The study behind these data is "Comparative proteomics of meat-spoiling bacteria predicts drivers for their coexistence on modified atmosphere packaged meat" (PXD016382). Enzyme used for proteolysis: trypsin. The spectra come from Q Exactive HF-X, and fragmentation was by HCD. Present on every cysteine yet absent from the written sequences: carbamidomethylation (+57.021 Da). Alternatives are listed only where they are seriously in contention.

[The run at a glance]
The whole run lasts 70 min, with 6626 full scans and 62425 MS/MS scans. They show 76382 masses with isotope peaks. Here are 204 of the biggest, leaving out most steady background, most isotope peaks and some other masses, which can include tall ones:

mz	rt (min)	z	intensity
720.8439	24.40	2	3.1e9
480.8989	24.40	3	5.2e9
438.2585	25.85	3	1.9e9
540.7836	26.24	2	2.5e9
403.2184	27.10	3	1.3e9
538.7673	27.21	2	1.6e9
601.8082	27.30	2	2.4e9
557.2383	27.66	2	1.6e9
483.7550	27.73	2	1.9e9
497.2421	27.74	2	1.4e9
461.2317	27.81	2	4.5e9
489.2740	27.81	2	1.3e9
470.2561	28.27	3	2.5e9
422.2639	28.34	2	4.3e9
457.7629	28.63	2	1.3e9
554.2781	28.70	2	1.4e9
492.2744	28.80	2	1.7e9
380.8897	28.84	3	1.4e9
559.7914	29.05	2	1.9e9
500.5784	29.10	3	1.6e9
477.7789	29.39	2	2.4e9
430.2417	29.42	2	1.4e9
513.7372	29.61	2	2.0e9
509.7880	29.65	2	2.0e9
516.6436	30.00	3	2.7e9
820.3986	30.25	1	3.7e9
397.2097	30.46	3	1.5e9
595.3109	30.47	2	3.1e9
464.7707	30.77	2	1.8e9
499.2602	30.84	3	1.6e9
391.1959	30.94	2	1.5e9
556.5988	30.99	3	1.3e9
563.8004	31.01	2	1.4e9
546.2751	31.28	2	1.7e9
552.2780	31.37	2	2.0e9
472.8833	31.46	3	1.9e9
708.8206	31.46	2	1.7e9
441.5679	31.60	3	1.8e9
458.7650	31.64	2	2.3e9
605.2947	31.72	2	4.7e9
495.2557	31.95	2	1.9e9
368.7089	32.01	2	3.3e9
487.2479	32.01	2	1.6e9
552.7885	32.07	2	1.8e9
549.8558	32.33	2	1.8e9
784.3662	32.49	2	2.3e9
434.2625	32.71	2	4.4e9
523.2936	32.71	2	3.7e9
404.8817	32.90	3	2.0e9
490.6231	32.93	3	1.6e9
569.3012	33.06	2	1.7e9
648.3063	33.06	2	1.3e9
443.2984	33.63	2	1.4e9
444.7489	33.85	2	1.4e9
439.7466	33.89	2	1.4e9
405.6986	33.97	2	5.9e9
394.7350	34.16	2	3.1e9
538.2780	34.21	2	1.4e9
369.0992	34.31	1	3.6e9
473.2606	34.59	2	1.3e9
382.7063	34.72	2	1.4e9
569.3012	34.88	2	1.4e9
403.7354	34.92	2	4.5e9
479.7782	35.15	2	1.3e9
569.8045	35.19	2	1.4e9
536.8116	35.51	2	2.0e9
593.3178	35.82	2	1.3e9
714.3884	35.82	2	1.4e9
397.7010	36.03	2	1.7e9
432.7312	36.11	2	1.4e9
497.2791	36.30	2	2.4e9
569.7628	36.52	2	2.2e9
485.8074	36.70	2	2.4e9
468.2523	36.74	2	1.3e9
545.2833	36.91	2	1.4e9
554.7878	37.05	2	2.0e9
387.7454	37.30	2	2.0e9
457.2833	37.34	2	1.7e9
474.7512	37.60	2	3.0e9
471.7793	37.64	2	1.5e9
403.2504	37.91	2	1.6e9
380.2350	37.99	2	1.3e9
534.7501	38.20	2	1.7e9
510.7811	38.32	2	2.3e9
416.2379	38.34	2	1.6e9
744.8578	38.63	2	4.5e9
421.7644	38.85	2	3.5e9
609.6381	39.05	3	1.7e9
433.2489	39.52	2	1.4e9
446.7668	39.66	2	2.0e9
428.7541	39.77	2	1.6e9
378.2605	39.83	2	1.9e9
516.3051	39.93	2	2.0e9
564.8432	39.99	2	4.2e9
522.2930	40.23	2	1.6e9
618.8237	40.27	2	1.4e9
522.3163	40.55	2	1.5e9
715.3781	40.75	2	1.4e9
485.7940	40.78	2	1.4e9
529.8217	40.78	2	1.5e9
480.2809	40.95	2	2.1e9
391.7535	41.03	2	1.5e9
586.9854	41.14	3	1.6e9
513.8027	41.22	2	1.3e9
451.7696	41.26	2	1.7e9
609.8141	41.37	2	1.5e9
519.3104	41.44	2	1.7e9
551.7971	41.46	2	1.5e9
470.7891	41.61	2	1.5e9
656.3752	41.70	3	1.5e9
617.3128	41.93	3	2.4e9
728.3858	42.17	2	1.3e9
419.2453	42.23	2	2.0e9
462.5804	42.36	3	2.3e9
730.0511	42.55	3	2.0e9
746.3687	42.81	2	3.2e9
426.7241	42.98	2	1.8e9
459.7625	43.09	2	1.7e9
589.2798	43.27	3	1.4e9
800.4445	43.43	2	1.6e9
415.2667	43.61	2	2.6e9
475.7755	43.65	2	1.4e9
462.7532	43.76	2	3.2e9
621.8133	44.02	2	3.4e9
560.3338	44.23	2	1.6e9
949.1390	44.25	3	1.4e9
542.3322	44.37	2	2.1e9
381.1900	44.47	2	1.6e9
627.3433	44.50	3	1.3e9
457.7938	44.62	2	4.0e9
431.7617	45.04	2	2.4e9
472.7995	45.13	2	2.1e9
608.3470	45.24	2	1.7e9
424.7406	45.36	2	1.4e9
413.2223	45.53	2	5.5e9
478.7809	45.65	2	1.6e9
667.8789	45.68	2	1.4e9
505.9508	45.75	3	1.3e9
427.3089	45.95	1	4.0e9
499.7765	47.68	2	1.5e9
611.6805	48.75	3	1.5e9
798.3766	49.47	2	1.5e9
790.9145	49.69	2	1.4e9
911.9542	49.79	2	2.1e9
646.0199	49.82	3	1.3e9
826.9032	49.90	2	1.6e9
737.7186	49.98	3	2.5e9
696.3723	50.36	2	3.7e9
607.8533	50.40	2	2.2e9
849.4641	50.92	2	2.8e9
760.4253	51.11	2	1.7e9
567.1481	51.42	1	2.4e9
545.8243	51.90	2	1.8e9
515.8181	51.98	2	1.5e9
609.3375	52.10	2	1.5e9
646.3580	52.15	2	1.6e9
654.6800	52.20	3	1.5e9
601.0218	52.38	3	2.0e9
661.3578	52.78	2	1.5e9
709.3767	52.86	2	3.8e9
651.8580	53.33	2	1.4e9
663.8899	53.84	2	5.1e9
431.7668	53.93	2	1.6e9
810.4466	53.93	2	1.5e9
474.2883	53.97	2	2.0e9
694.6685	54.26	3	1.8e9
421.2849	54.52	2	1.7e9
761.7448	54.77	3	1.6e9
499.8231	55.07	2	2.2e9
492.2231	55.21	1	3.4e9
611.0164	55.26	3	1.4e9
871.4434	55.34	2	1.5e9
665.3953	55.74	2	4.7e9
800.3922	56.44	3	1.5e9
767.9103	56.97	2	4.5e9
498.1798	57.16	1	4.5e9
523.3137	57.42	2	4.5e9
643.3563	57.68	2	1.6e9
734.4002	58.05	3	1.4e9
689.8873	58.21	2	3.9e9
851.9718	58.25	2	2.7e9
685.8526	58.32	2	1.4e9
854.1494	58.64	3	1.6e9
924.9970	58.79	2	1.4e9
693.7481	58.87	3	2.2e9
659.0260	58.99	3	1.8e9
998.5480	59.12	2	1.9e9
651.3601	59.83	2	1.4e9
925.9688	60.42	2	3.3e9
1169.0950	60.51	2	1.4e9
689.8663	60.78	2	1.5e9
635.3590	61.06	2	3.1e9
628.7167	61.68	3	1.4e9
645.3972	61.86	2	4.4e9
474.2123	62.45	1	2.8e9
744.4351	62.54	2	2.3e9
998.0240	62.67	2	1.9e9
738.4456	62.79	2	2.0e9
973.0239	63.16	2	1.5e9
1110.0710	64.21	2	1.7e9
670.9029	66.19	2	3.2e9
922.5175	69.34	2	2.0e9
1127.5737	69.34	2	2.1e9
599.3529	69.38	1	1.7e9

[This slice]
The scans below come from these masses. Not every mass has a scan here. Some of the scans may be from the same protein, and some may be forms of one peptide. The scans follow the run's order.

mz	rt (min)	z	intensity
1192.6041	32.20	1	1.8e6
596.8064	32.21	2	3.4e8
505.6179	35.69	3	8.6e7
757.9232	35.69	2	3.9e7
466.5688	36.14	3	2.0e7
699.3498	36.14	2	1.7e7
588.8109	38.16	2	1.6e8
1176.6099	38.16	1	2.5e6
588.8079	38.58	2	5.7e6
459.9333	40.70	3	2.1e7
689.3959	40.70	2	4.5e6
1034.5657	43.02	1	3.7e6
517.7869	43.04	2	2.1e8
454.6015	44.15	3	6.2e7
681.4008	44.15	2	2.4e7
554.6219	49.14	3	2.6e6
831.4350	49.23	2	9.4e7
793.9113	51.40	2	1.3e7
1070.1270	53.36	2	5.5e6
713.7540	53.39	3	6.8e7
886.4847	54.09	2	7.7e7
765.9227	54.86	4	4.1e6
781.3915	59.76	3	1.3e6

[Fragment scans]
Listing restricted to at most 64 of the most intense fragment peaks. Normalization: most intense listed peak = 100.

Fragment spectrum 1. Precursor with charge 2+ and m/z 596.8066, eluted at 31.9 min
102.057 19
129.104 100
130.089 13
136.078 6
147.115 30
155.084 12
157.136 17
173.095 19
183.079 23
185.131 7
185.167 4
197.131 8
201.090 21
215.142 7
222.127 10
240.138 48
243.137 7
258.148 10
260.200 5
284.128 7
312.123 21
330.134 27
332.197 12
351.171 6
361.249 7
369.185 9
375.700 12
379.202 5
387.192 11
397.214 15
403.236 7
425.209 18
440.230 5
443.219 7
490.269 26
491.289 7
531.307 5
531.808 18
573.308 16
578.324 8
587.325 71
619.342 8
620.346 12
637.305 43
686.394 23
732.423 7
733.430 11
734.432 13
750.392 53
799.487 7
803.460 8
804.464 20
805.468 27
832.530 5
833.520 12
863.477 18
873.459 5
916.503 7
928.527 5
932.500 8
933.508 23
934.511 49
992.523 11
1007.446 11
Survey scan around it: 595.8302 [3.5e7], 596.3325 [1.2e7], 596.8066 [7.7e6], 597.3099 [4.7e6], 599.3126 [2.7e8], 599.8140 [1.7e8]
Rank 1: EAEIIM[+15.9949]SAGQK (prob. 0.99)
From: Protein translocase subunit SecA (secA, A0AAW9JZ44)
Ions assigned:
102.057 19 a1
129.104 100 y1-18
130.089 13 y1-17
136.078 6 ?
147.115 30 y1
155.084 12 ?
157.136 17 ?
173.095 19 a2
183.079 23 b2-18
185.131 7 ?
185.167 4 ?
197.131 8 ?
201.090 21 b2
215.142 7 ?
222.127 10 ?
240.138 48 ?
243.137 7 ?
258.148 10 y2-17
260.200 5 ?
284.128 7 ?
312.123 21 b3-18
330.134 27 b3
332.197 12 y3
351.171 6 ?
361.249 7 ?
369.185 9 ?
375.700 12 y7^2
379.202 5 ?
387.192 11 ?
397.214 15 ?
403.236 7 y4
425.209 18 b4-18
440.230 5 ?
443.219 7 b4
490.269 26 y5
491.289 7 ?
531.307 5 ?
531.808 18 ?
573.308 16 y6-64
578.324 8 ?
587.325 71 ?
619.342 8 ?
620.346 12 ?
637.305 43 y6
686.394 23 y7-64
732.423 7 ?
733.430 11 ?
734.432 13 ?
750.392 53 y7
799.487 7 ?
803.460 8 ?
804.464 20 ?
805.468 27 ?
832.530 5 ?
833.520 12 ?
863.477 18 y8
873.459 5 ?
916.503 7 ?
928.527 5 y9-64
932.500 8 ?
933.508 23 ?
934.511 49 ?
992.523 11 y9
1007.446 11 ?

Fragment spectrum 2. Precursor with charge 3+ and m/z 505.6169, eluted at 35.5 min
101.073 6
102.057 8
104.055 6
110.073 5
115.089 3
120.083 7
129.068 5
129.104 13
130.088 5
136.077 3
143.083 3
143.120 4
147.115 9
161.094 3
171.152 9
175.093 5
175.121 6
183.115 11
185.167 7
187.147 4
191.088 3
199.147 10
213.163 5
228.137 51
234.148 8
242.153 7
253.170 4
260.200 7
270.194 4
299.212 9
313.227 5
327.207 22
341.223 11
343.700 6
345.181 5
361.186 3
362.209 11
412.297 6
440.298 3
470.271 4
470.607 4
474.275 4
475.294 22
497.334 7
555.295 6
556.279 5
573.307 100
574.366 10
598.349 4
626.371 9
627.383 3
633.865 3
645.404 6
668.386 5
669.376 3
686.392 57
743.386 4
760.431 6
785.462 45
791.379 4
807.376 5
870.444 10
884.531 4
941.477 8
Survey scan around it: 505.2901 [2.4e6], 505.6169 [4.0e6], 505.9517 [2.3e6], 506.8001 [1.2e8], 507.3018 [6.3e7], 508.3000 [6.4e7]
Rank 1: LRVQEEDAVIQSK (prob. 0.99)
From: Protein translocase subunit SecA (secA, A0AAW9JZ44)
Ions assigned:
101.073 6 Imm-Q
102.057 8 Imm-E
104.055 6 ?
110.073 5 ?
115.089 3 ?
120.083 7 ?
129.068 5 ?
129.104 13 y1-18
130.088 5 y1-17
136.077 3 ?
143.083 3 ?
143.120 4 ?
147.115 9 y1
161.094 3 ?
171.152 9 ?
175.093 5 ?
175.121 6 ?
183.115 11 ?
185.167 7 ?
187.147 4 ?
191.088 3 ?
199.147 10 ?
213.163 5 ?
228.137 51 ?
234.148 8 y2
242.153 7 ?
253.170 4 b2-17
260.200 7 ?
270.194 4 b2
299.212 9 ?
313.227 5 ?
327.207 22 ?
341.223 11 ?
343.700 6 ?
345.181 5 y3-17
361.186 3 ?
362.209 11 y3
412.297 6 ?
440.298 3 ?
470.271 4 ?
470.607 4 ?
474.275 4 ?
475.294 22 y4
497.334 7 ?
555.295 6 ?
556.279 5 ?
573.307 100 ?
574.366 10 y5
598.349 4 ?
626.371 9 b5
627.383 3 ?
633.865 3 ?
645.404 6 y6
668.386 5 ?
669.376 3 ?
686.392 57 ?
743.386 4 ?
760.431 6 y7
785.462 45 ?
791.379 4 ?
807.376 5 ?
870.444 10 b7
884.531 4 ?
941.477 8 b8

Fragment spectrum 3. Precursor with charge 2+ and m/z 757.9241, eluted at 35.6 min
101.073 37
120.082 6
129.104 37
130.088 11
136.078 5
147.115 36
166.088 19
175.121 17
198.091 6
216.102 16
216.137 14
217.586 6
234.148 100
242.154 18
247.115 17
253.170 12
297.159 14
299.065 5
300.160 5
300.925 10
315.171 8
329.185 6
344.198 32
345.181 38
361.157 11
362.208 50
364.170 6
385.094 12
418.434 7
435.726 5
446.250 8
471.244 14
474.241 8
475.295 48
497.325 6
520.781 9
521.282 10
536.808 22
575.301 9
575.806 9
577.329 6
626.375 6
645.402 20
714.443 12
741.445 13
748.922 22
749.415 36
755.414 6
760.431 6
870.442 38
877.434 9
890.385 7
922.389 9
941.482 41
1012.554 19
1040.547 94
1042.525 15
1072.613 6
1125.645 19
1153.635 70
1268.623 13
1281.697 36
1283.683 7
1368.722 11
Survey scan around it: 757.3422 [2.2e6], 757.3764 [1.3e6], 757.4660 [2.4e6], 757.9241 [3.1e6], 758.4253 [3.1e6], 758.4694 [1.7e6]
Same neutral mass as scan 2, at another charge and at about the same time. Shared peaks include scan 2's b7, b8, y1, y2, y3, y4, y6 and y7.
Rank 1: LRVQEEDAVIQSK (prob. 0.99)
From: Protein translocase subunit SecA (secA, A0AAW9JZ44)
Ions assigned:
101.073 37 Imm-Q
120.082 6 ?
129.104 37 y1-18
130.088 11 y1-17
136.078 5 ?
147.115 36 y1
166.088 19 ?
175.121 17 ?
198.091 6 int. QS-18
216.102 16 int. QS
216.137 14 y2-18
217.586 6 ?
234.148 100 y2
242.154 18 int. IQ
247.115 17 ?
253.170 12 b2-17
297.159 14 ?
299.065 5 ?
300.160 5 ?
300.925 10 ?
315.171 8 ?
329.185 6 int. IQS
344.198 32 y3-18
345.181 38 y3-17
361.157 11 ?
362.208 50 y3
364.170 6 ?
385.094 12 ?
418.434 7 ?
435.726 5 b7^2
446.250 8 ?
471.244 14 b8^2
474.241 8 ?
475.295 48 y4
497.325 6 b4
520.781 9 b9^2
521.282 10 b9^2 isotope
536.808 22 ?
575.301 9 ?
575.806 9 ?
577.329 6 ?
626.375 6 b5
645.402 20 y6
714.443 12 ?
741.445 13 ?
748.922 22 prec-18^2
749.415 36 prec-17^2
755.414 6 b6
760.431 6 y7
870.442 38 b7
877.434 9 ?
890.385 7 ?
922.389 9 ?
941.482 41 b8
1012.554 19 a9
1040.547 94 b9
1042.525 15 ?
1072.613 6 ?
1125.645 19 a10
1153.635 70 b10
1268.623 13 ?
1281.697 36 b11
1283.683 7 ?
1368.722 11 b12

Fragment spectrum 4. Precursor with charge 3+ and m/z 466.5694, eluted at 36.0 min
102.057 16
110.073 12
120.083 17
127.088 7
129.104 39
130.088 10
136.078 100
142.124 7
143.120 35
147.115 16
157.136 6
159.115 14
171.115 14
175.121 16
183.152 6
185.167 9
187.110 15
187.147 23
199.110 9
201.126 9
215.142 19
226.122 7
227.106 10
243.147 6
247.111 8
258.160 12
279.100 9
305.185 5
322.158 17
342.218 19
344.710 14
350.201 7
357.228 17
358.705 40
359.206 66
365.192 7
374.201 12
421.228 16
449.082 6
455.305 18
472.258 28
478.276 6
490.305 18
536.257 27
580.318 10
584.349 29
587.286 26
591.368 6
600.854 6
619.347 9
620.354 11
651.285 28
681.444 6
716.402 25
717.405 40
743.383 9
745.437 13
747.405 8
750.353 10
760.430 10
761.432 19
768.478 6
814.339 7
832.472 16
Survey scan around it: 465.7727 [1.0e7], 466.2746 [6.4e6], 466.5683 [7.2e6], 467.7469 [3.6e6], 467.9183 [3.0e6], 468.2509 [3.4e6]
Rank 1: KNVLEYDDVM[+15.9949]R (prob. 0.99)
From: Protein translocase subunit SecA (secA, A0AAW9JZ44)
Ions assigned:
102.057 16 Imm-E
110.073 12 ?
120.083 17 ?
127.088 7 ?
129.104 39 ?
130.088 10 ?
136.078 100 Imm-Y
142.124 7 ?
143.120 35 ?
147.115 16 ?
157.136 6 ?
159.115 14 ?
171.115 14 ?
175.121 16 y1
183.152 6 ?
185.167 9 ?
187.110 15 ?
187.147 23 ?
199.110 9 ?
201.126 9 ?
215.142 19 ?
226.122 7 b2-17
227.106 10 ?
243.147 6 b2
247.111 8 ?
258.160 12 y2-64
279.100 9 ?
305.185 5 ?
322.158 17 y2
342.218 19 b3
344.710 14 ?
350.201 7 ?
357.228 17 y3-64
358.705 40 ?
359.206 66 ?
365.192 7 ?
374.201 12 ?
421.228 16 y3
449.082 6 ?
455.305 18 b4
472.258 28 y4-64
478.276 6 ?
490.305 18 ?
536.257 27 y4
580.318 10 ?
584.349 29 b5
587.286 26 y5-64
591.368 6 ?
600.854 6 ?
619.347 9 ?
620.354 11 ?
651.285 28 y5
681.444 6 ?
716.402 25 ?
717.405 40 ?
743.383 9 ?
745.437 13 ?
747.405 8 b6
750.353 10 y6-64
760.430 10 ?
761.432 19 ?
768.478 6 ?
814.339 7 y6
832.472 16 ?

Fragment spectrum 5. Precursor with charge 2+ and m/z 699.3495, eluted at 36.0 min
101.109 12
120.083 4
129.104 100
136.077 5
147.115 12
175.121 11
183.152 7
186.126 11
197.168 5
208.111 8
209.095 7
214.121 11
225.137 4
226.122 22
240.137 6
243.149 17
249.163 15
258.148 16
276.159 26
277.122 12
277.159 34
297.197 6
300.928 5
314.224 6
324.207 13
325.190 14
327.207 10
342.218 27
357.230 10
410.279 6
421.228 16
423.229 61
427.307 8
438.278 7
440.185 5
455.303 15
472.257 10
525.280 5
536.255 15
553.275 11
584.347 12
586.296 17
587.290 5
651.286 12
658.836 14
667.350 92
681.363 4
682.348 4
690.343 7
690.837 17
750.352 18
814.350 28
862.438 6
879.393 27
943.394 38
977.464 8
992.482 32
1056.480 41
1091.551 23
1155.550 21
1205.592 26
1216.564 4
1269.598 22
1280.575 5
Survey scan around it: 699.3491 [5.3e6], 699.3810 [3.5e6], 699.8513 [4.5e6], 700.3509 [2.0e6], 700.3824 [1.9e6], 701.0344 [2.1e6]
Same neutral mass as scan 4, at another charge and at about the same time. Shared peaks include that scan's b3, b4, b5, y1, y3, y4, y5 and y6.
Rank 1: KNVLEYDDVM[+15.9949]R (prob. 0.99)
From: Protein translocase subunit SecA (secA, A0AAW9JZ44)
Ions assigned:
101.109 12 a1
120.083 4 ?
129.104 100 ?
136.077 5 Imm-Y
147.115 12 ?
175.121 11 y1
183.152 7 ?
186.126 11 ?
197.168 5 ?
208.111 8 ?
209.095 7 ?
214.121 11 ?
225.137 4 b2-18
226.122 22 b2-17
240.137 6 ?
243.149 17 b2
249.163 15 ?
258.148 16 ?
276.159 26 ?
277.122 12 ?
277.159 34 ?
297.197 6 ?
300.928 5 ?
314.224 6 a3
324.207 13 b3-18
325.190 14 b3-17
327.207 10 int. NVL
342.218 27 b3
357.230 10 y3-64
410.279 6 ?
421.228 16 y3
423.229 61 ?
427.307 8 a4
438.278 7 b4-17
440.185 5 ?
455.303 15 b4
472.257 10 y4-64
525.280 5 ?
536.255 15 y4
553.275 11 ?
584.347 12 b5
586.296 17 ?
587.290 5 y5-64
651.286 12 y5
658.836 14 ?
667.350 92 prec-64^2
681.363 4 ?
682.348 4 ?
690.343 7 prec-18^2
690.837 17 prec-17^2
750.352 18 y6-64
814.350 28 y6
862.438 6 b7
879.393 27 y7-64
943.394 38 y7
977.464 8 b8
992.482 32 y8-64
1056.480 41 y8
1091.551 23 y9-64
1155.550 21 y9
1205.592 26 y10-64
1216.564 4 ?
1269.598 22 y10
1280.575 5 ?

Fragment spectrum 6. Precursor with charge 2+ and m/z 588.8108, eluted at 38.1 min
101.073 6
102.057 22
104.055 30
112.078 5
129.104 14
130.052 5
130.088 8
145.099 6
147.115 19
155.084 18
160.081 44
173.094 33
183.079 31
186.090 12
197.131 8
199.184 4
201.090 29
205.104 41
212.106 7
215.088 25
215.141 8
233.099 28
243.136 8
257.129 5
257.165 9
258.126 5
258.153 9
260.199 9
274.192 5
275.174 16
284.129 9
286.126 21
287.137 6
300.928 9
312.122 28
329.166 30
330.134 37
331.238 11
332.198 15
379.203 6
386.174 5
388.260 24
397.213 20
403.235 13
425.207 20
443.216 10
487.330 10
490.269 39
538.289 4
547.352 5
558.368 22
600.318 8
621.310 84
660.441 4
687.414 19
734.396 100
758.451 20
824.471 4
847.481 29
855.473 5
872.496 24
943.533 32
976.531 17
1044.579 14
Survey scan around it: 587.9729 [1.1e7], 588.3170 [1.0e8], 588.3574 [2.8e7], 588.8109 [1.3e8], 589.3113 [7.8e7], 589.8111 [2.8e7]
Compared with scan 1, this peptide measures about 15.99 Da lighter. Recurring here: scan 1's b2, b3, b4, y1, y3, y4 and y5. Moved by the same mass: that scan's y6 to 621.310, y7 to 734.396, y8 to 847.481, y9 to 976.531.
Rank 1: EAEIIMSAGQK (prob. 0.99)
From: Protein translocase subunit SecA (secA, A0AAW9JZ44)
Ions assigned:
101.073 6 Imm-Q
102.057 22 a1
104.055 30 Imm-M
112.078 5 ?
129.104 14 y1-18
130.052 5 ?
130.088 8 y1-17
145.099 6 ?
147.115 19 y1
155.084 18 ?
160.081 44 ?
173.094 33 a2
183.079 31 b2-18
186.090 12 int. GQ
197.131 8 ?
199.184 4 ?
201.090 29 b2
205.104 41 ?
212.106 7 ?
215.088 25 ?
215.141 8 int. EI-28
233.099 28 ?
243.136 8 int. EI
257.129 5 int. AGQ
257.165 9 y2-18
258.126 5 ?
258.153 9 ?
260.199 9 ?
274.192 5 ?
275.174 16 y2
284.129 9 ?
286.126 21 ?
287.137 6 ?
300.928 9 ?
312.122 28 b3-18
329.166 30 ?
330.134 37 b3
331.238 11 ?
332.198 15 y3
379.203 6 ?
386.174 5 ?
388.260 24 ?
397.213 20 ?
403.235 13 y4
425.207 20 b4-18
443.216 10 b4
487.330 10 ?
490.269 39 y5
538.289 4 b5-18
547.352 5 ?
558.368 22 ?
600.318 8 ?
621.310 84 y6
660.441 4 ?
687.414 19 ?
734.396 100 y7
758.451 20 ?
824.471 4 ?
847.481 29 y8
855.473 5 ?
872.496 24 ?
943.533 32 ?
976.531 17 y9
1044.579 14 ?

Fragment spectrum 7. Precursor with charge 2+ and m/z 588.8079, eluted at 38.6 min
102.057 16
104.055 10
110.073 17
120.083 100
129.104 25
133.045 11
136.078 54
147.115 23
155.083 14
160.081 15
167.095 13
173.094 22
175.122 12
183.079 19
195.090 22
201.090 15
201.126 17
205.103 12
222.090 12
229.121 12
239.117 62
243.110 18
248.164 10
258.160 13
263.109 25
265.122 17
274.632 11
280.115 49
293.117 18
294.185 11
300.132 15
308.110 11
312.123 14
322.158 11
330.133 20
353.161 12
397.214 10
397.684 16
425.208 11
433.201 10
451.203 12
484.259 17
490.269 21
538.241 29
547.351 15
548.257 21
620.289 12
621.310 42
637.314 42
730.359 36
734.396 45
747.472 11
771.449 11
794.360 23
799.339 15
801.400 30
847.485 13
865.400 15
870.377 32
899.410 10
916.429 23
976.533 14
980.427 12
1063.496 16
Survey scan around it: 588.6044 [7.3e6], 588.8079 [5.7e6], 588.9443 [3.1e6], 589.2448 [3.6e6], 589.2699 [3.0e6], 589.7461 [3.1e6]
The same precursor as scan 6 and at about the same time. The peaks in common include scan 6's b2, b3, y1, y5, y6, y7, y8 and y9.
Rank 1: EAEIIMSAGQK (prob. 0.99)
From: Protein translocase subunit SecA (secA, A0AAW9JZ44)
Ions assigned:
102.057 16 a1
104.055 10 Imm-M
110.073 17 ?
120.083 100 ?
129.104 25 y1-18
133.045 11 ?
136.078 54 ?
147.115 23 y1
155.083 14 ?
160.081 15 ?
167.095 13 ?
173.094 22 a2
175.122 12 ?
183.079 19 b2-18
195.090 22 ?
201.090 15 b2
201.126 17 ?
205.103 12 ?
222.090 12 ?
229.121 12 ?
239.117 62 ?
243.110 18 ?
248.164 10 ?
258.160 13 ?
263.109 25 ?
265.122 17 ?
274.632 11 ?
280.115 49 ?
293.117 18 ?
294.185 11 ?
300.132 15 ?
308.110 11 ?
312.123 14 b3-18
322.158 11 ?
330.133 20 b3
353.161 12 ?
397.214 10 ?
397.684 16 ?
425.208 11 b4-18
433.201 10 ?
451.203 12 ?
484.259 17 ?
490.269 21 y5
538.241 29 ?
547.351 15 ?
548.257 21 ?
620.289 12 ?
621.310 42 y6
637.314 42 ?
730.359 36 ?
734.396 45 y7
747.472 11 ?
771.449 11 ?
794.360 23 ?
799.339 15 ?
801.400 30 ?
847.485 13 y8
865.400 15 ?
870.377 32 ?
899.410 10 ?
916.429 23 ?
976.533 14 y9
980.427 12 ?
1063.496 16 ?

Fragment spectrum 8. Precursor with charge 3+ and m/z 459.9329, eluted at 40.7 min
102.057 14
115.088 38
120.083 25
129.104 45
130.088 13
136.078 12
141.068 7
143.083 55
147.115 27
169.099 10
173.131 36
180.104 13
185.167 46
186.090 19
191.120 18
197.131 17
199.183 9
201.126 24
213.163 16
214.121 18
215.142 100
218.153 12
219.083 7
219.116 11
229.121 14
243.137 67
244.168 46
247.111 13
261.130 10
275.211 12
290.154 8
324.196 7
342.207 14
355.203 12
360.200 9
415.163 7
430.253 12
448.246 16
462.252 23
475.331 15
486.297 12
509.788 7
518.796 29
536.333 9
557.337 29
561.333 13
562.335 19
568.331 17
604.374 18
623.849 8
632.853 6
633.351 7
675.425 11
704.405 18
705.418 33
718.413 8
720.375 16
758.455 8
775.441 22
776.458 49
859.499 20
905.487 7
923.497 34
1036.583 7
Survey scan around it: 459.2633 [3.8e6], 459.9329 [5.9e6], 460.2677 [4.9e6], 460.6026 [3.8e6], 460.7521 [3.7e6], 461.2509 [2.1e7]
Rank 1: LEVIM[+15.9949]ATESLKK (prob. 0.99)
From: Protein translocase subunit SecA (secA, A0AAW9JZ44)
Ions assigned:
102.057 14 Imm-E
115.088 38 ?
120.083 25 ?
129.104 45 y1-18
130.088 13 y1-17
136.078 12 ?
141.068 7 ?
143.083 55 ?
147.115 27 y1
169.099 10 ?
173.131 36 ?
180.104 13 ?
185.167 46 ?
186.090 19 ?
191.120 18 ?
197.131 17 ?
199.183 9 ?
201.126 24 ?
213.163 16 ?
214.121 18 ?
215.142 100 a2
218.153 12 ?
219.083 7 ?
219.116 11 ?
229.121 14 ?
243.137 67 b2
244.168 46 ?
247.111 13 ?
261.130 10 ?
275.211 12 y2
290.154 8 ?
324.196 7 b3-18
342.207 14 b3
355.203 12 ?
360.200 9 int. VIM[+15.9949]
415.163 7 ?
430.253 12 y8-64^2
448.246 16 ?
462.252 23 y8^2
475.331 15 y4
486.297 12 ?
509.788 7 y9-18^2
518.796 29 y9^2
536.333 9 y10-64^2
557.337 29 ?
561.333 13 ?
562.335 19 ?
568.331 17 y10^2
604.374 18 y5
623.849 8 y11-18^2
632.853 6 y11^2
633.351 7 y11^2 isotope
675.425 11 ?
704.405 18 ?
705.418 33 y6
718.413 8 ?
720.375 16 ?
758.455 8 y7-18
775.441 22 ?
776.458 49 y7
859.499 20 y8-64
905.487 7 y8-18
923.497 34 y8
1036.583 7 y9

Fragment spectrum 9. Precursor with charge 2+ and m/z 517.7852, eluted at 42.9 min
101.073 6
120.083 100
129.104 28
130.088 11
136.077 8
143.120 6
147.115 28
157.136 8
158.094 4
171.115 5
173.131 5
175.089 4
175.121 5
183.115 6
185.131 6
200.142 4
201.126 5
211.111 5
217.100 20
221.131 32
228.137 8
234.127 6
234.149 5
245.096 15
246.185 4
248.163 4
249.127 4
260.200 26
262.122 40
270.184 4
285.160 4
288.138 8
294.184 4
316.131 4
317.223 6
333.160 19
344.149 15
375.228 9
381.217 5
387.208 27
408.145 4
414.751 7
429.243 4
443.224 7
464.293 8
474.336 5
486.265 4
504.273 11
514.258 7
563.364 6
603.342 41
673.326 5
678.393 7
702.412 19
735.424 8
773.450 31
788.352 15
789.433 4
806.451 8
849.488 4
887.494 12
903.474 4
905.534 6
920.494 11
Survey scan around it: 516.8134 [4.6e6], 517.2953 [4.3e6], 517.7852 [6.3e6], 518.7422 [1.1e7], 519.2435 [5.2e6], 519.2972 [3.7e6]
Rank 1: FNAVVEDIK (prob. 0.99)
From: Protein translocase subunit SecA (secA, A0AAW9JZ44)
Ions assigned:
101.073 6 ?
120.083 100 Imm-F
129.104 28 y1-18
130.088 11 y1-17
136.077 8 ?
143.120 6 int. AV-28
147.115 28 y1
157.136 8 ?
158.094 4 ?
171.115 5 int. AV
173.131 5 ?
175.089 4 ?
175.121 5 ?
183.115 6 ?
185.131 6 ?
200.142 4 ?
201.126 5 ?
211.111 5 ?
217.100 20 ?
221.131 32 ?
228.137 8 ?
234.127 6 a2
234.149 5 ?
245.096 15 b2-17
246.185 4 ?
248.163 4 ?
249.127 4 ?
260.200 26 y2
262.122 40 b2
270.184 4 int. AVV
285.160 4 int. NAV
288.138 8 ?
294.184 4 ?
316.131 4 b3-17
317.223 6 ?
333.160 19 b3
344.149 15 int. VED
375.228 9 y3
381.217 5 ?
387.208 27 ?
408.145 4 ?
414.751 7 ?
429.243 4 ?
443.224 7 ?
464.293 8 ?
474.336 5 ?
486.265 4 y4-18
504.273 11 y4
514.258 7 ?
563.364 6 ?
603.342 41 y5
673.326 5 ?
678.393 7 ?
702.412 19 y6
735.424 8 ?
773.450 31 y7
788.352 15 ?
789.433 4 ?
806.451 8 ?
849.488 4 ?
887.494 12 y8
903.474 4 ?
905.534 6 ?
920.494 11 ?

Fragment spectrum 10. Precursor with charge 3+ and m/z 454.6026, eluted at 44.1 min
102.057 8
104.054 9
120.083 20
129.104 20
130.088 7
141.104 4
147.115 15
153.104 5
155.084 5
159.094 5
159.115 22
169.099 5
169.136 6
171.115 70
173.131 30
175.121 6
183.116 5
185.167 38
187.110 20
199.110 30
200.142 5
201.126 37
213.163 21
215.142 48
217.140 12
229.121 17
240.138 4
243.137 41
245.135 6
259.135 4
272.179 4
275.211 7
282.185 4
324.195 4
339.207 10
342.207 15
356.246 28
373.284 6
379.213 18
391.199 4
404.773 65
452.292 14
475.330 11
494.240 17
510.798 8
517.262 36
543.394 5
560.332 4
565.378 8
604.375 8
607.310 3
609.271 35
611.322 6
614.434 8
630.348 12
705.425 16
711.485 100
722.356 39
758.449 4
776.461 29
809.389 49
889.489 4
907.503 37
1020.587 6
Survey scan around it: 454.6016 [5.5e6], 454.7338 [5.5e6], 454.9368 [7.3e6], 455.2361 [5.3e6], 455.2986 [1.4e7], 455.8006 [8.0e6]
Relative to scan 8, the neutral mass is about 15.99 Da lighter. Recurring here: scan 8's b2, b3, y1, y2, y4, y5, y6 and y7. Moved by the same mass, divided by the ion's charge: scan 8's y8 to 907.503, y9 to 1020.587, y9^2 to 510.798, y10^2 to 560.332.
Rank 1: LEVIMATESLKK (prob. 0.99)
From: Protein translocase subunit SecA (secA, A0AAW9JZ44)
Ions assigned:
102.057 8 Imm-E
104.054 9 Imm-M
120.083 20 ?
129.104 20 y1-18
130.088 7 y1-17
141.104 4 ?
147.115 15 y1
153.104 5 ?
155.084 5 ?
159.094 5 ?
159.115 22 ?
169.099 5 ?
169.136 6 ?
171.115 70 ?
173.131 30 ?
175.121 6 ?
183.116 5 ?
185.167 38 ?
187.110 20 ?
199.110 30 ?
200.142 5 ?
201.126 37 ?
213.163 21 ?
215.142 48 a2
217.140 12 ?
229.121 17 ?
240.138 4 ?
243.137 41 b2
245.135 6 ?
259.135 4 ?
272.179 4 ?
275.211 7 y2
282.185 4 ?
324.195 4 b3-18
339.207 10 ?
342.207 15 b3
356.246 28 ?
373.284 6 ?
379.213 18 ?
391.199 4 ?
404.773 65 ?
452.292 14 ?
475.330 11 y4
494.240 17 ?
510.798 8 y9^2
517.262 36 ?
543.394 5 ?
560.332 4 y10^2
565.378 8 ?
604.375 8 y5
607.310 3 ?
609.271 35 ?
611.322 6 ?
614.434 8 ?
630.348 12 ?
705.425 16 y6
711.485 100 ?
722.356 39 ?
758.449 4 y7-18
776.461 29 y7
809.389 49 ?
889.489 4 y8-18
907.503 37 y8
1020.587 6 y9
Probable co-eluting peptide: VSLDDFGR/2 at m/z 454.73, with y1 175.121, b2 187.110, y3 379.213, y4 494.240, y5 609.271, y6 722.356, y7 809.389

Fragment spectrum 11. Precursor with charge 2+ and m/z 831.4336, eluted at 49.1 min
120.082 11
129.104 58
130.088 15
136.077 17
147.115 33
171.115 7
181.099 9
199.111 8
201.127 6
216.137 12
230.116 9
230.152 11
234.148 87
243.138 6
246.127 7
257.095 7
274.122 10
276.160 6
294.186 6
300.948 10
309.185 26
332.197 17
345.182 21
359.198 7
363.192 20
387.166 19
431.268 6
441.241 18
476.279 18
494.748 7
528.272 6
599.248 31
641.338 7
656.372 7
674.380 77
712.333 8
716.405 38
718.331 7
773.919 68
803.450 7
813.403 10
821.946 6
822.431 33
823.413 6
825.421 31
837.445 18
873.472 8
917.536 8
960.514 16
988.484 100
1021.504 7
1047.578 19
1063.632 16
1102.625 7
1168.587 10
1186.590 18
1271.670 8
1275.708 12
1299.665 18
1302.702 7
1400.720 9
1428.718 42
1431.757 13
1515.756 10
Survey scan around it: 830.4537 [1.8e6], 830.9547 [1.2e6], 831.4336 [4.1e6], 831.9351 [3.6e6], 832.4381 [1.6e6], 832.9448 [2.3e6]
Rank 1: DDRPDLLYPTLESK (prob. 0.99)
From: Protein translocase subunit SecA (secA, A0AAW9JZ44)
Ions assigned:
120.082 11 ?
129.104 58 y1-18
130.088 15 y1-17
136.077 17 Imm-Y
147.115 33 y1
171.115 7 int. PT-28
181.099 9 int. PT-18
199.111 8 int. PT
201.127 6 ?
216.137 12 y2-18
230.116 9 ?
230.152 11 ?
234.148 87 y2
243.138 6 int. LE
246.127 7 ?
257.095 7 ?
274.122 10 ?
276.160 6 ?
294.186 6 ?
300.948 10 ?
309.185 26 ?
332.197 17 ?
345.182 21 y3-18
359.198 7 ?
363.192 20 y3
387.166 19 b3
431.268 6 ?
441.241 18 int. PTLE
476.279 18 y4
494.748 7 b8^2
528.272 6 int. PTLES
599.248 31 b5
641.338 7 b11-18^2
656.372 7 y6-18
674.380 77 y6
712.333 8 b6
716.405 38 y12^2
718.331 7 ?
773.919 68 y13^2
803.450 7 ?
813.403 10 ?
821.946 6 ?
822.431 33 prec-18^2
823.413 6 ?
825.421 31 b7
837.445 18 y7
873.472 8 ?
917.536 8 ?
960.514 16 ?
988.484 100 b8
1021.504 7 ?
1047.578 19 ?
1063.632 16 ?
1102.625 7 ?
1168.587 10 b10-18
1186.590 18 b10
1271.670 8 ?
1275.708 12 y11
1299.665 18 b11
1302.702 7 ?
1400.720 9 a12
1428.718 42 b12
1431.757 13 ?
1515.756 10 b13

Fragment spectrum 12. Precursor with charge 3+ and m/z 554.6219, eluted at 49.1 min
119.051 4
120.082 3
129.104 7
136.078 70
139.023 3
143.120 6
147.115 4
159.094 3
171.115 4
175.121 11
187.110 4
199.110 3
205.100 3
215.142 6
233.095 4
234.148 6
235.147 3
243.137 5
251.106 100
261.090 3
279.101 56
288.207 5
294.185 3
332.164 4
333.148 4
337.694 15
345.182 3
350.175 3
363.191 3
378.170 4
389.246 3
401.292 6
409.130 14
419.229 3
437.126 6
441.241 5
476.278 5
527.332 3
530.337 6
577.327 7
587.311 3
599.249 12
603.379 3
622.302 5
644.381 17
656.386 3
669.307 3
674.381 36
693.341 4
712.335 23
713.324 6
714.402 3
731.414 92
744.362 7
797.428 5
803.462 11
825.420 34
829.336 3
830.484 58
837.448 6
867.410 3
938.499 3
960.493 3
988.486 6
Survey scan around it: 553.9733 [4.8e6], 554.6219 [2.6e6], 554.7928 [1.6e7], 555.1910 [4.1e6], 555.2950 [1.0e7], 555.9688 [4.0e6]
The same neutral mass as scan 11, at another charge and at about the same time. Recurring here: that scan's b7, b8, y1, y2, y3, y4, y6 and y7.
Rank 1: DDRPDLLYPTLESK (prob. 0.90)
From: Protein translocase subunit SecA (secA, A0AAW9JZ44)
Ions assigned:
119.051 4 ?
120.082 3 ?
129.104 7 y1-18
136.078 70 Imm-Y
139.023 3 ?
143.120 6 ?
147.115 4 y1
159.094 3 ?
171.115 4 ?
175.121 11 ?
187.110 4 ?
199.110 3 ?
205.100 3 ?
215.142 6 ?
233.095 4 ?
234.148 6 y2
235.147 3 ?
243.137 5 ?
251.106 100 ?
261.090 3 ?
279.101 56 ?
288.207 5 ?
294.185 3 ?
332.164 4 ?
333.148 4 ?
337.694 15 y6^2
345.182 3 y3-18
350.175 3 ?
363.191 3 y3
378.170 4 ?
389.246 3 ?
401.292 6 ?
409.130 14 ?
419.229 3 y7^2
437.126 6 ?
441.241 5 int. PTLE
476.278 5 y4
527.332 3 ?
530.337 6 ?
577.327 7 y5
587.311 3 ?
599.249 12 b5
603.379 3 ?
622.302 5 ?
644.381 17 ?
656.386 3 ?
669.307 3 ?
674.381 36 y6
693.341 4 ?
712.335 23 b6
713.324 6 ?
714.402 3 ?
731.414 92 ?
744.362 7 ?
797.428 5 a7
803.462 11 ?
825.420 34 b7
829.336 3 ?
830.484 58 ?
837.448 6 y7
867.410 3 ?
938.499 3 ?
960.493 3 a8
988.486 6 b8

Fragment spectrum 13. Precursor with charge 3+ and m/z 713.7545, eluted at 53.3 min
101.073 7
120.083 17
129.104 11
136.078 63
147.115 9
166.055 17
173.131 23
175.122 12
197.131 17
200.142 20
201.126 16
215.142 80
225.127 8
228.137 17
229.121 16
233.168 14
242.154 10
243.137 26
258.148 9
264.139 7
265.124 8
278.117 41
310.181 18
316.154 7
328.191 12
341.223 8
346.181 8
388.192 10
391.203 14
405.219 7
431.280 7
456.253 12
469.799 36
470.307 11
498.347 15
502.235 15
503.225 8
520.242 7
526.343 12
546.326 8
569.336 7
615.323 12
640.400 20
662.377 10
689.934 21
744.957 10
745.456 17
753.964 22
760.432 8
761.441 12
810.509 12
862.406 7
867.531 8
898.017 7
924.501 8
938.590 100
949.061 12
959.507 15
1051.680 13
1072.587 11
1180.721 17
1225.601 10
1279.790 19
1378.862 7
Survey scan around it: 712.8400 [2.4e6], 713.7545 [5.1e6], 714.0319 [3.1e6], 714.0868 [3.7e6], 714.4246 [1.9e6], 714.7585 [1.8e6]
Rank 1: EIYNIQVVEIPTNKPIIR (prob. 0.99)
From: Protein translocase subunit SecA (secA, A0AAW9JZ44)
Ions assigned:
101.073 7 Imm-Q
120.083 17 ?
129.104 11 ?
136.078 63 Imm-Y
147.115 9 ?
166.055 17 ?
173.131 23 ?
175.122 12 y1
197.131 17 ?
200.142 20 int. NI-28
201.126 16 int. VE-28
215.142 80 a2
225.127 8 b2-18
228.137 17 int. NI
229.121 16 int. VE
233.168 14 ?
242.154 10 int. IQ
243.137 26 b2
258.148 9 ?
264.139 7 ?
265.124 8 ?
278.117 41 int. YN
310.181 18 int. VVE-18
316.154 7 ?
328.191 12 int. VVE
341.223 8 int. IQV
346.181 8 ?
388.192 10 b3-18
391.203 14 int. IYN
405.219 7 ?
431.280 7 ?
456.253 12 int. QVVE
469.799 36 y8^2
470.307 11 ?
498.347 15 y4
502.235 15 b4-18
503.225 8 b4-17
520.242 7 b4
526.343 12 y9^2
546.326 8 ?
569.336 7 ?
615.323 12 b5-18
640.400 20 y11^2
662.377 10 ?
689.934 21 y12^2
744.957 10 y13-18^2
745.456 17 y13-17^2
753.964 22 y13^2
760.432 8 ?
761.441 12 ?
810.509 12 y14^2
862.406 7 ?
867.531 8 y15^2
898.017 7 ?
924.501 8 ?
938.590 100 y8
949.061 12 y16^2
959.507 15 ?
1051.680 13 y9
1072.587 11 ?
1180.721 17 y10
1225.601 10 ?
1279.790 19 y11
1378.862 7 y12

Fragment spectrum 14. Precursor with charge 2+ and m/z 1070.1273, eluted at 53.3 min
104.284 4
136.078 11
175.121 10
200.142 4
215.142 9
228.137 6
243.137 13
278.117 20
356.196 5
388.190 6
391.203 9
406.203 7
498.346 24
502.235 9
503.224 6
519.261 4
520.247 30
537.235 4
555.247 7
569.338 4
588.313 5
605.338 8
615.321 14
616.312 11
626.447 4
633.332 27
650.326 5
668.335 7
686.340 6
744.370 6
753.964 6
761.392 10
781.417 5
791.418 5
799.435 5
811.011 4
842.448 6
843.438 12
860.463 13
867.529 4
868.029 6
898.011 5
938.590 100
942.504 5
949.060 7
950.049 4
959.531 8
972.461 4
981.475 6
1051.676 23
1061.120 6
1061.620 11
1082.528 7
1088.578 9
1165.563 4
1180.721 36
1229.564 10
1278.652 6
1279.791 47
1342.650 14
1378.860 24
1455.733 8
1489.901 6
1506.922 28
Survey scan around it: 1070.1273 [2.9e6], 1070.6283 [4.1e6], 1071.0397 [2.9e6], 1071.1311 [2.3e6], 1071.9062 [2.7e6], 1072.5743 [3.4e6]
Same neutral mass as scan 13, at another charge and at about the same time. The peaks in common include scan 13's y8, y9, y10, y11, y12, y13^2, y15^2 and y16^2.
Rank 1: EIYNIQVVEIPTNKPIIR (prob. 0.99)
From: Protein translocase subunit SecA (secA, A0AAW9JZ44)
Ions assigned:
104.284 4 ?
136.078 11 Imm-Y
175.121 10 y1
200.142 4 int. NI-28
215.142 9 a2
228.137 6 int. NI
243.137 13 b2
278.117 20 int. YN
356.196 5 int. NIQ
388.190 6 b3-18
391.203 9 int. IYN
406.203 7 b3
498.346 24 y4
502.235 9 b4-18
503.224 6 b4-17
519.261 4 int. YNIQ
520.247 30 b4
537.235 4 ?
555.247 7 ?
569.338 4 ?
588.313 5 ?
605.338 8 a5
615.321 14 b5-18
616.312 11 b5-17
626.447 4 y5
633.332 27 b5
650.326 5 ?
668.335 7 ?
686.340 6 ?
744.370 6 b6-17
753.964 6 y13^2
761.392 10 b6
781.417 5 ?
791.418 5 ?
799.435 5 ?
811.011 4 ?
842.448 6 b7-18
843.438 12 b7-17
860.463 13 b7
867.529 4 y15^2
868.029 6 y15^2 isotope
898.011 5 ?
938.590 100 y8
942.504 5 b8-17
949.060 7 y16^2
950.049 4 ?
959.531 8 b8
972.461 4 ?
981.475 6 ?
1051.676 23 y9
1061.120 6 prec-18^2
1061.620 11 prec-17^2
1082.528 7 ?
1088.578 9 b9
1165.563 4 ?
1180.721 36 y10
1229.564 10 ?
1278.652 6 ?
1279.791 47 y11
1342.650 14 ?
1378.860 24 y12
1455.733 8 ?
1489.901 6 y13-17
1506.922 28 y13

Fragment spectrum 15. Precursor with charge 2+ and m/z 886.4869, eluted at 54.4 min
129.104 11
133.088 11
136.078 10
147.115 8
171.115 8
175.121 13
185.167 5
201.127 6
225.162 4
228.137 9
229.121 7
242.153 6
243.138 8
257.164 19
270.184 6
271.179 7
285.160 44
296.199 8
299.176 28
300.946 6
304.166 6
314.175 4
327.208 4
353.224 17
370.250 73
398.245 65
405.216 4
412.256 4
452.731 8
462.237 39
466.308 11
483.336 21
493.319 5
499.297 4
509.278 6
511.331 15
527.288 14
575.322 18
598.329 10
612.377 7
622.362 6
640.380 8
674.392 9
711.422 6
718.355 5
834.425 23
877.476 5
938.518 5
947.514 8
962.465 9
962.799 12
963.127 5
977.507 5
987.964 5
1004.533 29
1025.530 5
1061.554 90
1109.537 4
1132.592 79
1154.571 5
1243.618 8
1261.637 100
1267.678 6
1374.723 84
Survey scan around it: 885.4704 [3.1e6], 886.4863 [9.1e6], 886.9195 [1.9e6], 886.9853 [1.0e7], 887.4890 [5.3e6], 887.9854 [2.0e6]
Rank 1: LGAGVIEAGGLCVIGTER (prob. 0.99)
From: Protein translocase subunit SecA (secA, A0AAW9JZ44)
Ions assigned:
129.104 11 ?
133.088 11 ?
136.078 10 ?
147.115 8 ?
171.115 8 b2
175.121 13 y1
185.167 5 ?
201.127 6 ?
225.162 4 ?
228.137 9 int. AGV
229.121 7 ?
242.153 6 b3
243.138 8 int. IE
257.164 19 ?
270.184 6 int. GVI
271.179 7 a4
285.160 44 int. GAGV
296.199 8 ?
299.176 28 b4
300.946 6 ?
304.166 6 y2
314.175 4 int. IEA
327.208 4 ?
353.224 17 ?
370.250 73 a5
398.245 65 b5
405.216 4 y3
412.256 4 ?
452.731 8 ?
462.237 39 y4
466.308 11 ?
483.336 21 a6
493.319 5 b6-18
499.297 4 ?
509.278 6 ?
511.331 15 b6
527.288 14 ?
575.322 18 y5
598.329 10 ?
612.377 7 a7
622.362 6 b7-18
640.380 8 b7
674.392 9 y6
711.422 6 ?
718.355 5 ?
834.425 23 y7
877.476 5 prec-18^2
938.518 5 ?
947.514 8 y8
962.465 9 ?
962.799 12 ?
963.127 5 ?
977.507 5 ?
987.964 5 ?
1004.533 29 y9
1025.530 5 ?
1061.554 90 y10
1109.537 4 ?
1132.592 79 y11
1154.571 5 ?
1243.618 8 y12-18
1261.637 100 y12
1267.678 6 ?
1374.723 84 y13

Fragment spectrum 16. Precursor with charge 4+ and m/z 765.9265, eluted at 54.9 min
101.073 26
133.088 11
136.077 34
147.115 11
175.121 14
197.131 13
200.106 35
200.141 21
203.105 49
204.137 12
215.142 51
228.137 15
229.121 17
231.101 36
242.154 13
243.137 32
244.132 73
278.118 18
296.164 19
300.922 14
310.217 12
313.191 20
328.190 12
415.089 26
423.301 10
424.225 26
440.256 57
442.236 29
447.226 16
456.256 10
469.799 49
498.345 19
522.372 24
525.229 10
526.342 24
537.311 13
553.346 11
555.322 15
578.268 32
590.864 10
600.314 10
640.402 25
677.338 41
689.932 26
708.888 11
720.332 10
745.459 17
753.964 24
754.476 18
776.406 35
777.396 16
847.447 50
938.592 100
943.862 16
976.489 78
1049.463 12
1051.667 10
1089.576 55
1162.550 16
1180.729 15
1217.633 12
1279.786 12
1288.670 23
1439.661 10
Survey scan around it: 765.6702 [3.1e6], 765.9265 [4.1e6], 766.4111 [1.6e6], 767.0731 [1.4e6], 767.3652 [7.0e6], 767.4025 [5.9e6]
Rank 1: TEQEEFREIYNIQVVEIPTNKPIIR via the M+2 peak (prob. 0.99)
From: Protein translocase subunit SecA (secA, A0AAW9JZ44)
Ions assigned:
101.073 26 Imm-Q
133.088 11 ?
136.077 34 Imm-Y
147.115 11 ?
175.121 14 y1
197.131 13 ?
200.106 35 ?
200.141 21 ?
203.105 49 a2
204.137 12 ?
215.142 51 ?
228.137 15 ?
229.121 17 ?
231.101 36 b2
242.154 13 ?
243.137 32 ?
244.132 73 ?
278.118 18 ?
296.164 19 ?
300.922 14 ?
310.217 12 ?
313.191 20 ?
328.190 12 int. VVE
415.089 26 ?
423.301 10 ?
424.225 26 ?
440.256 57 ?
442.236 29 ?
447.226 16 ?
456.256 10 ?
469.799 49 y8^2
498.345 19 y4
522.372 24 ?
525.229 10 b8^2
526.342 24 y9^2
537.311 13 ?
553.346 11 ?
555.322 15 ?
578.268 32 ?
590.864 10 y10^2
600.314 10 ?
640.402 25 y11^2
677.338 41 ?
689.932 26 y12^2
708.888 11 ?
720.332 10 b11^2
745.459 17 ?
753.964 24 y13^2
754.476 18 ?
776.406 35 ?
777.396 16 ?
847.447 50 ?
938.592 100 y8
943.862 16 ?
976.489 78 ?
1049.463 12 b8
1051.667 10 y9
1089.576 55 ?
1162.550 16 b9
1180.729 15 y10
1217.633 12 ?
1279.786 12 y11
1288.670 23 ?
1439.661 10 b11

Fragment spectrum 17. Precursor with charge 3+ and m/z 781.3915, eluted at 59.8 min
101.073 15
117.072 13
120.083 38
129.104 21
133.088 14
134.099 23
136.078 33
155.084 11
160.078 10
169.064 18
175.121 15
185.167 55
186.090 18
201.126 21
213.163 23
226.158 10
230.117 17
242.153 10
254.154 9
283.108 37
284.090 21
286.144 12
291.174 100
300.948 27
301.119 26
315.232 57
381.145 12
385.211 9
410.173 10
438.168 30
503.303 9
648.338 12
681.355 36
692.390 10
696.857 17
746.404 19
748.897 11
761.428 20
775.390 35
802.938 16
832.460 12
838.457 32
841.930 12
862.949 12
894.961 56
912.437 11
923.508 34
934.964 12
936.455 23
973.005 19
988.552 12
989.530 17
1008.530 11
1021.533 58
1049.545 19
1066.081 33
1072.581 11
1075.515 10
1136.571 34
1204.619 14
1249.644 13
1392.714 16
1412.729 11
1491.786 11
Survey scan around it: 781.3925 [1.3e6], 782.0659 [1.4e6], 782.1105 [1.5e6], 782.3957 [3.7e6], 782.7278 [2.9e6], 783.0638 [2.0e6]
Rank 1: QGDPGVTQFYLSLEDELM[+15.9949]KR (prob. 0.99)
From: Protein translocase subunit SecA (secA, A0AAW9JZ44)
Ions assigned:
101.073 15 a1
117.072 13 ?
120.083 38 Imm-F
129.104 21 ?
133.088 14 ?
134.099 23 ?
136.078 33 Imm-Y
155.084 11 ?
160.078 10 ?
169.064 18 b2-17
175.121 15 y1
185.167 55 ?
186.090 18 b2
201.126 21 ?
213.163 23 ?
226.158 10 ?
230.117 17 ?
242.153 10 ?
254.154 9 int. PGV
283.108 37 b3-18
284.090 21 b3-17
286.144 12 ?
291.174 100 ?
300.948 27 ?
301.119 26 b3
315.232 57 ?
381.145 12 b4-17
385.211 9 ?
410.173 10 ?
438.168 30 b5-17
503.303 9 ?
648.338 12 ?
681.355 36 y17^3
692.390 10 y5
696.857 17 ?
746.404 19 ?
748.897 11 ?
761.428 20 ?
775.390 35 prec-18^3
802.938 16 ?
832.460 12 ?
838.457 32 ?
841.930 12 ?
862.949 12 ?
894.961 56 y14^2
912.437 11 b9-18
923.508 34 ?
934.964 12 ?
936.455 23 y7
973.005 19 y16^2
988.552 12 ?
989.530 17 y17-64^2
1008.530 11 ?
1021.533 58 y17^2
1049.545 19 y8
1066.081 33 ?
1072.581 11 y9-64
1075.515 10 b19-18^2
1136.571 34 y9
1204.619 14 ?
1249.644 13 ?
1392.714 16 ?
1412.729 11 y11
1491.786 11 ?

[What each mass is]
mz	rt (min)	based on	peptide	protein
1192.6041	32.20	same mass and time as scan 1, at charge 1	EAEIIM[+15.9949]SAGQK	secA
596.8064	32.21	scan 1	EAEIIM[+15.9949]SAGQK	secA
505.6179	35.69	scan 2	LRVQEEDAVIQSK	secA
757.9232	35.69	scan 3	LRVQEEDAVIQSK	secA
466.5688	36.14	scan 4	KNVLEYDDVM[+15.9949]R	secA
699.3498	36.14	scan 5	KNVLEYDDVM[+15.9949]R	secA
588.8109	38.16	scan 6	EAEIIMSAGQK	secA
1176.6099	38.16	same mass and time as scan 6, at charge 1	EAEIIMSAGQK	secA
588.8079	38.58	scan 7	EAEIIMSAGQK	secA
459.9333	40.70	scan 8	LEVIM[+15.9949]ATESLKK	secA
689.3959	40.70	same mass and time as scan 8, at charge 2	LEVIM[+15.9949]ATESLKK	secA
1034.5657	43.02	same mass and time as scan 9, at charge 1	FNAVVEDIK	secA
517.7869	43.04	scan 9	FNAVVEDIK	secA
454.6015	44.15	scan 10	LEVIMATESLKK	secA
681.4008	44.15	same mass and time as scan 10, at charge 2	LEVIMATESLKK	secA
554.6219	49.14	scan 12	DDRPDLLYPTLESK	secA
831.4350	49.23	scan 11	DDRPDLLYPTLESK	secA
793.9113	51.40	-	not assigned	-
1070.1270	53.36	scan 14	EIYNIQVVEIPTNKPIIR	secA
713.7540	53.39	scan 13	EIYNIQVVEIPTNKPIIR	secA
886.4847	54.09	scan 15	LGAGVIEAGGLCVIGTER	secA
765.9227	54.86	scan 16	TEQEEFREIYNIQVVEIPTNKPIIR via the M+2 peak	secA
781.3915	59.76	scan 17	QGDPGVTQFYLSLEDELM[+15.9949]KR	secA

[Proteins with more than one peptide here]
- Scans 1, 2, 3, 4, 5, 6, 7, 8, 9, 10, 11, 12, 13, 14, 15, 16 and 17: 10 peptides of Protein translocase subunit SecA (secA, A0AAW9JZ44). These scans cover residues 376-423, 467-477, 495-512, 529-548, 561-573, 595-605 and 616-627 of its 839 residues.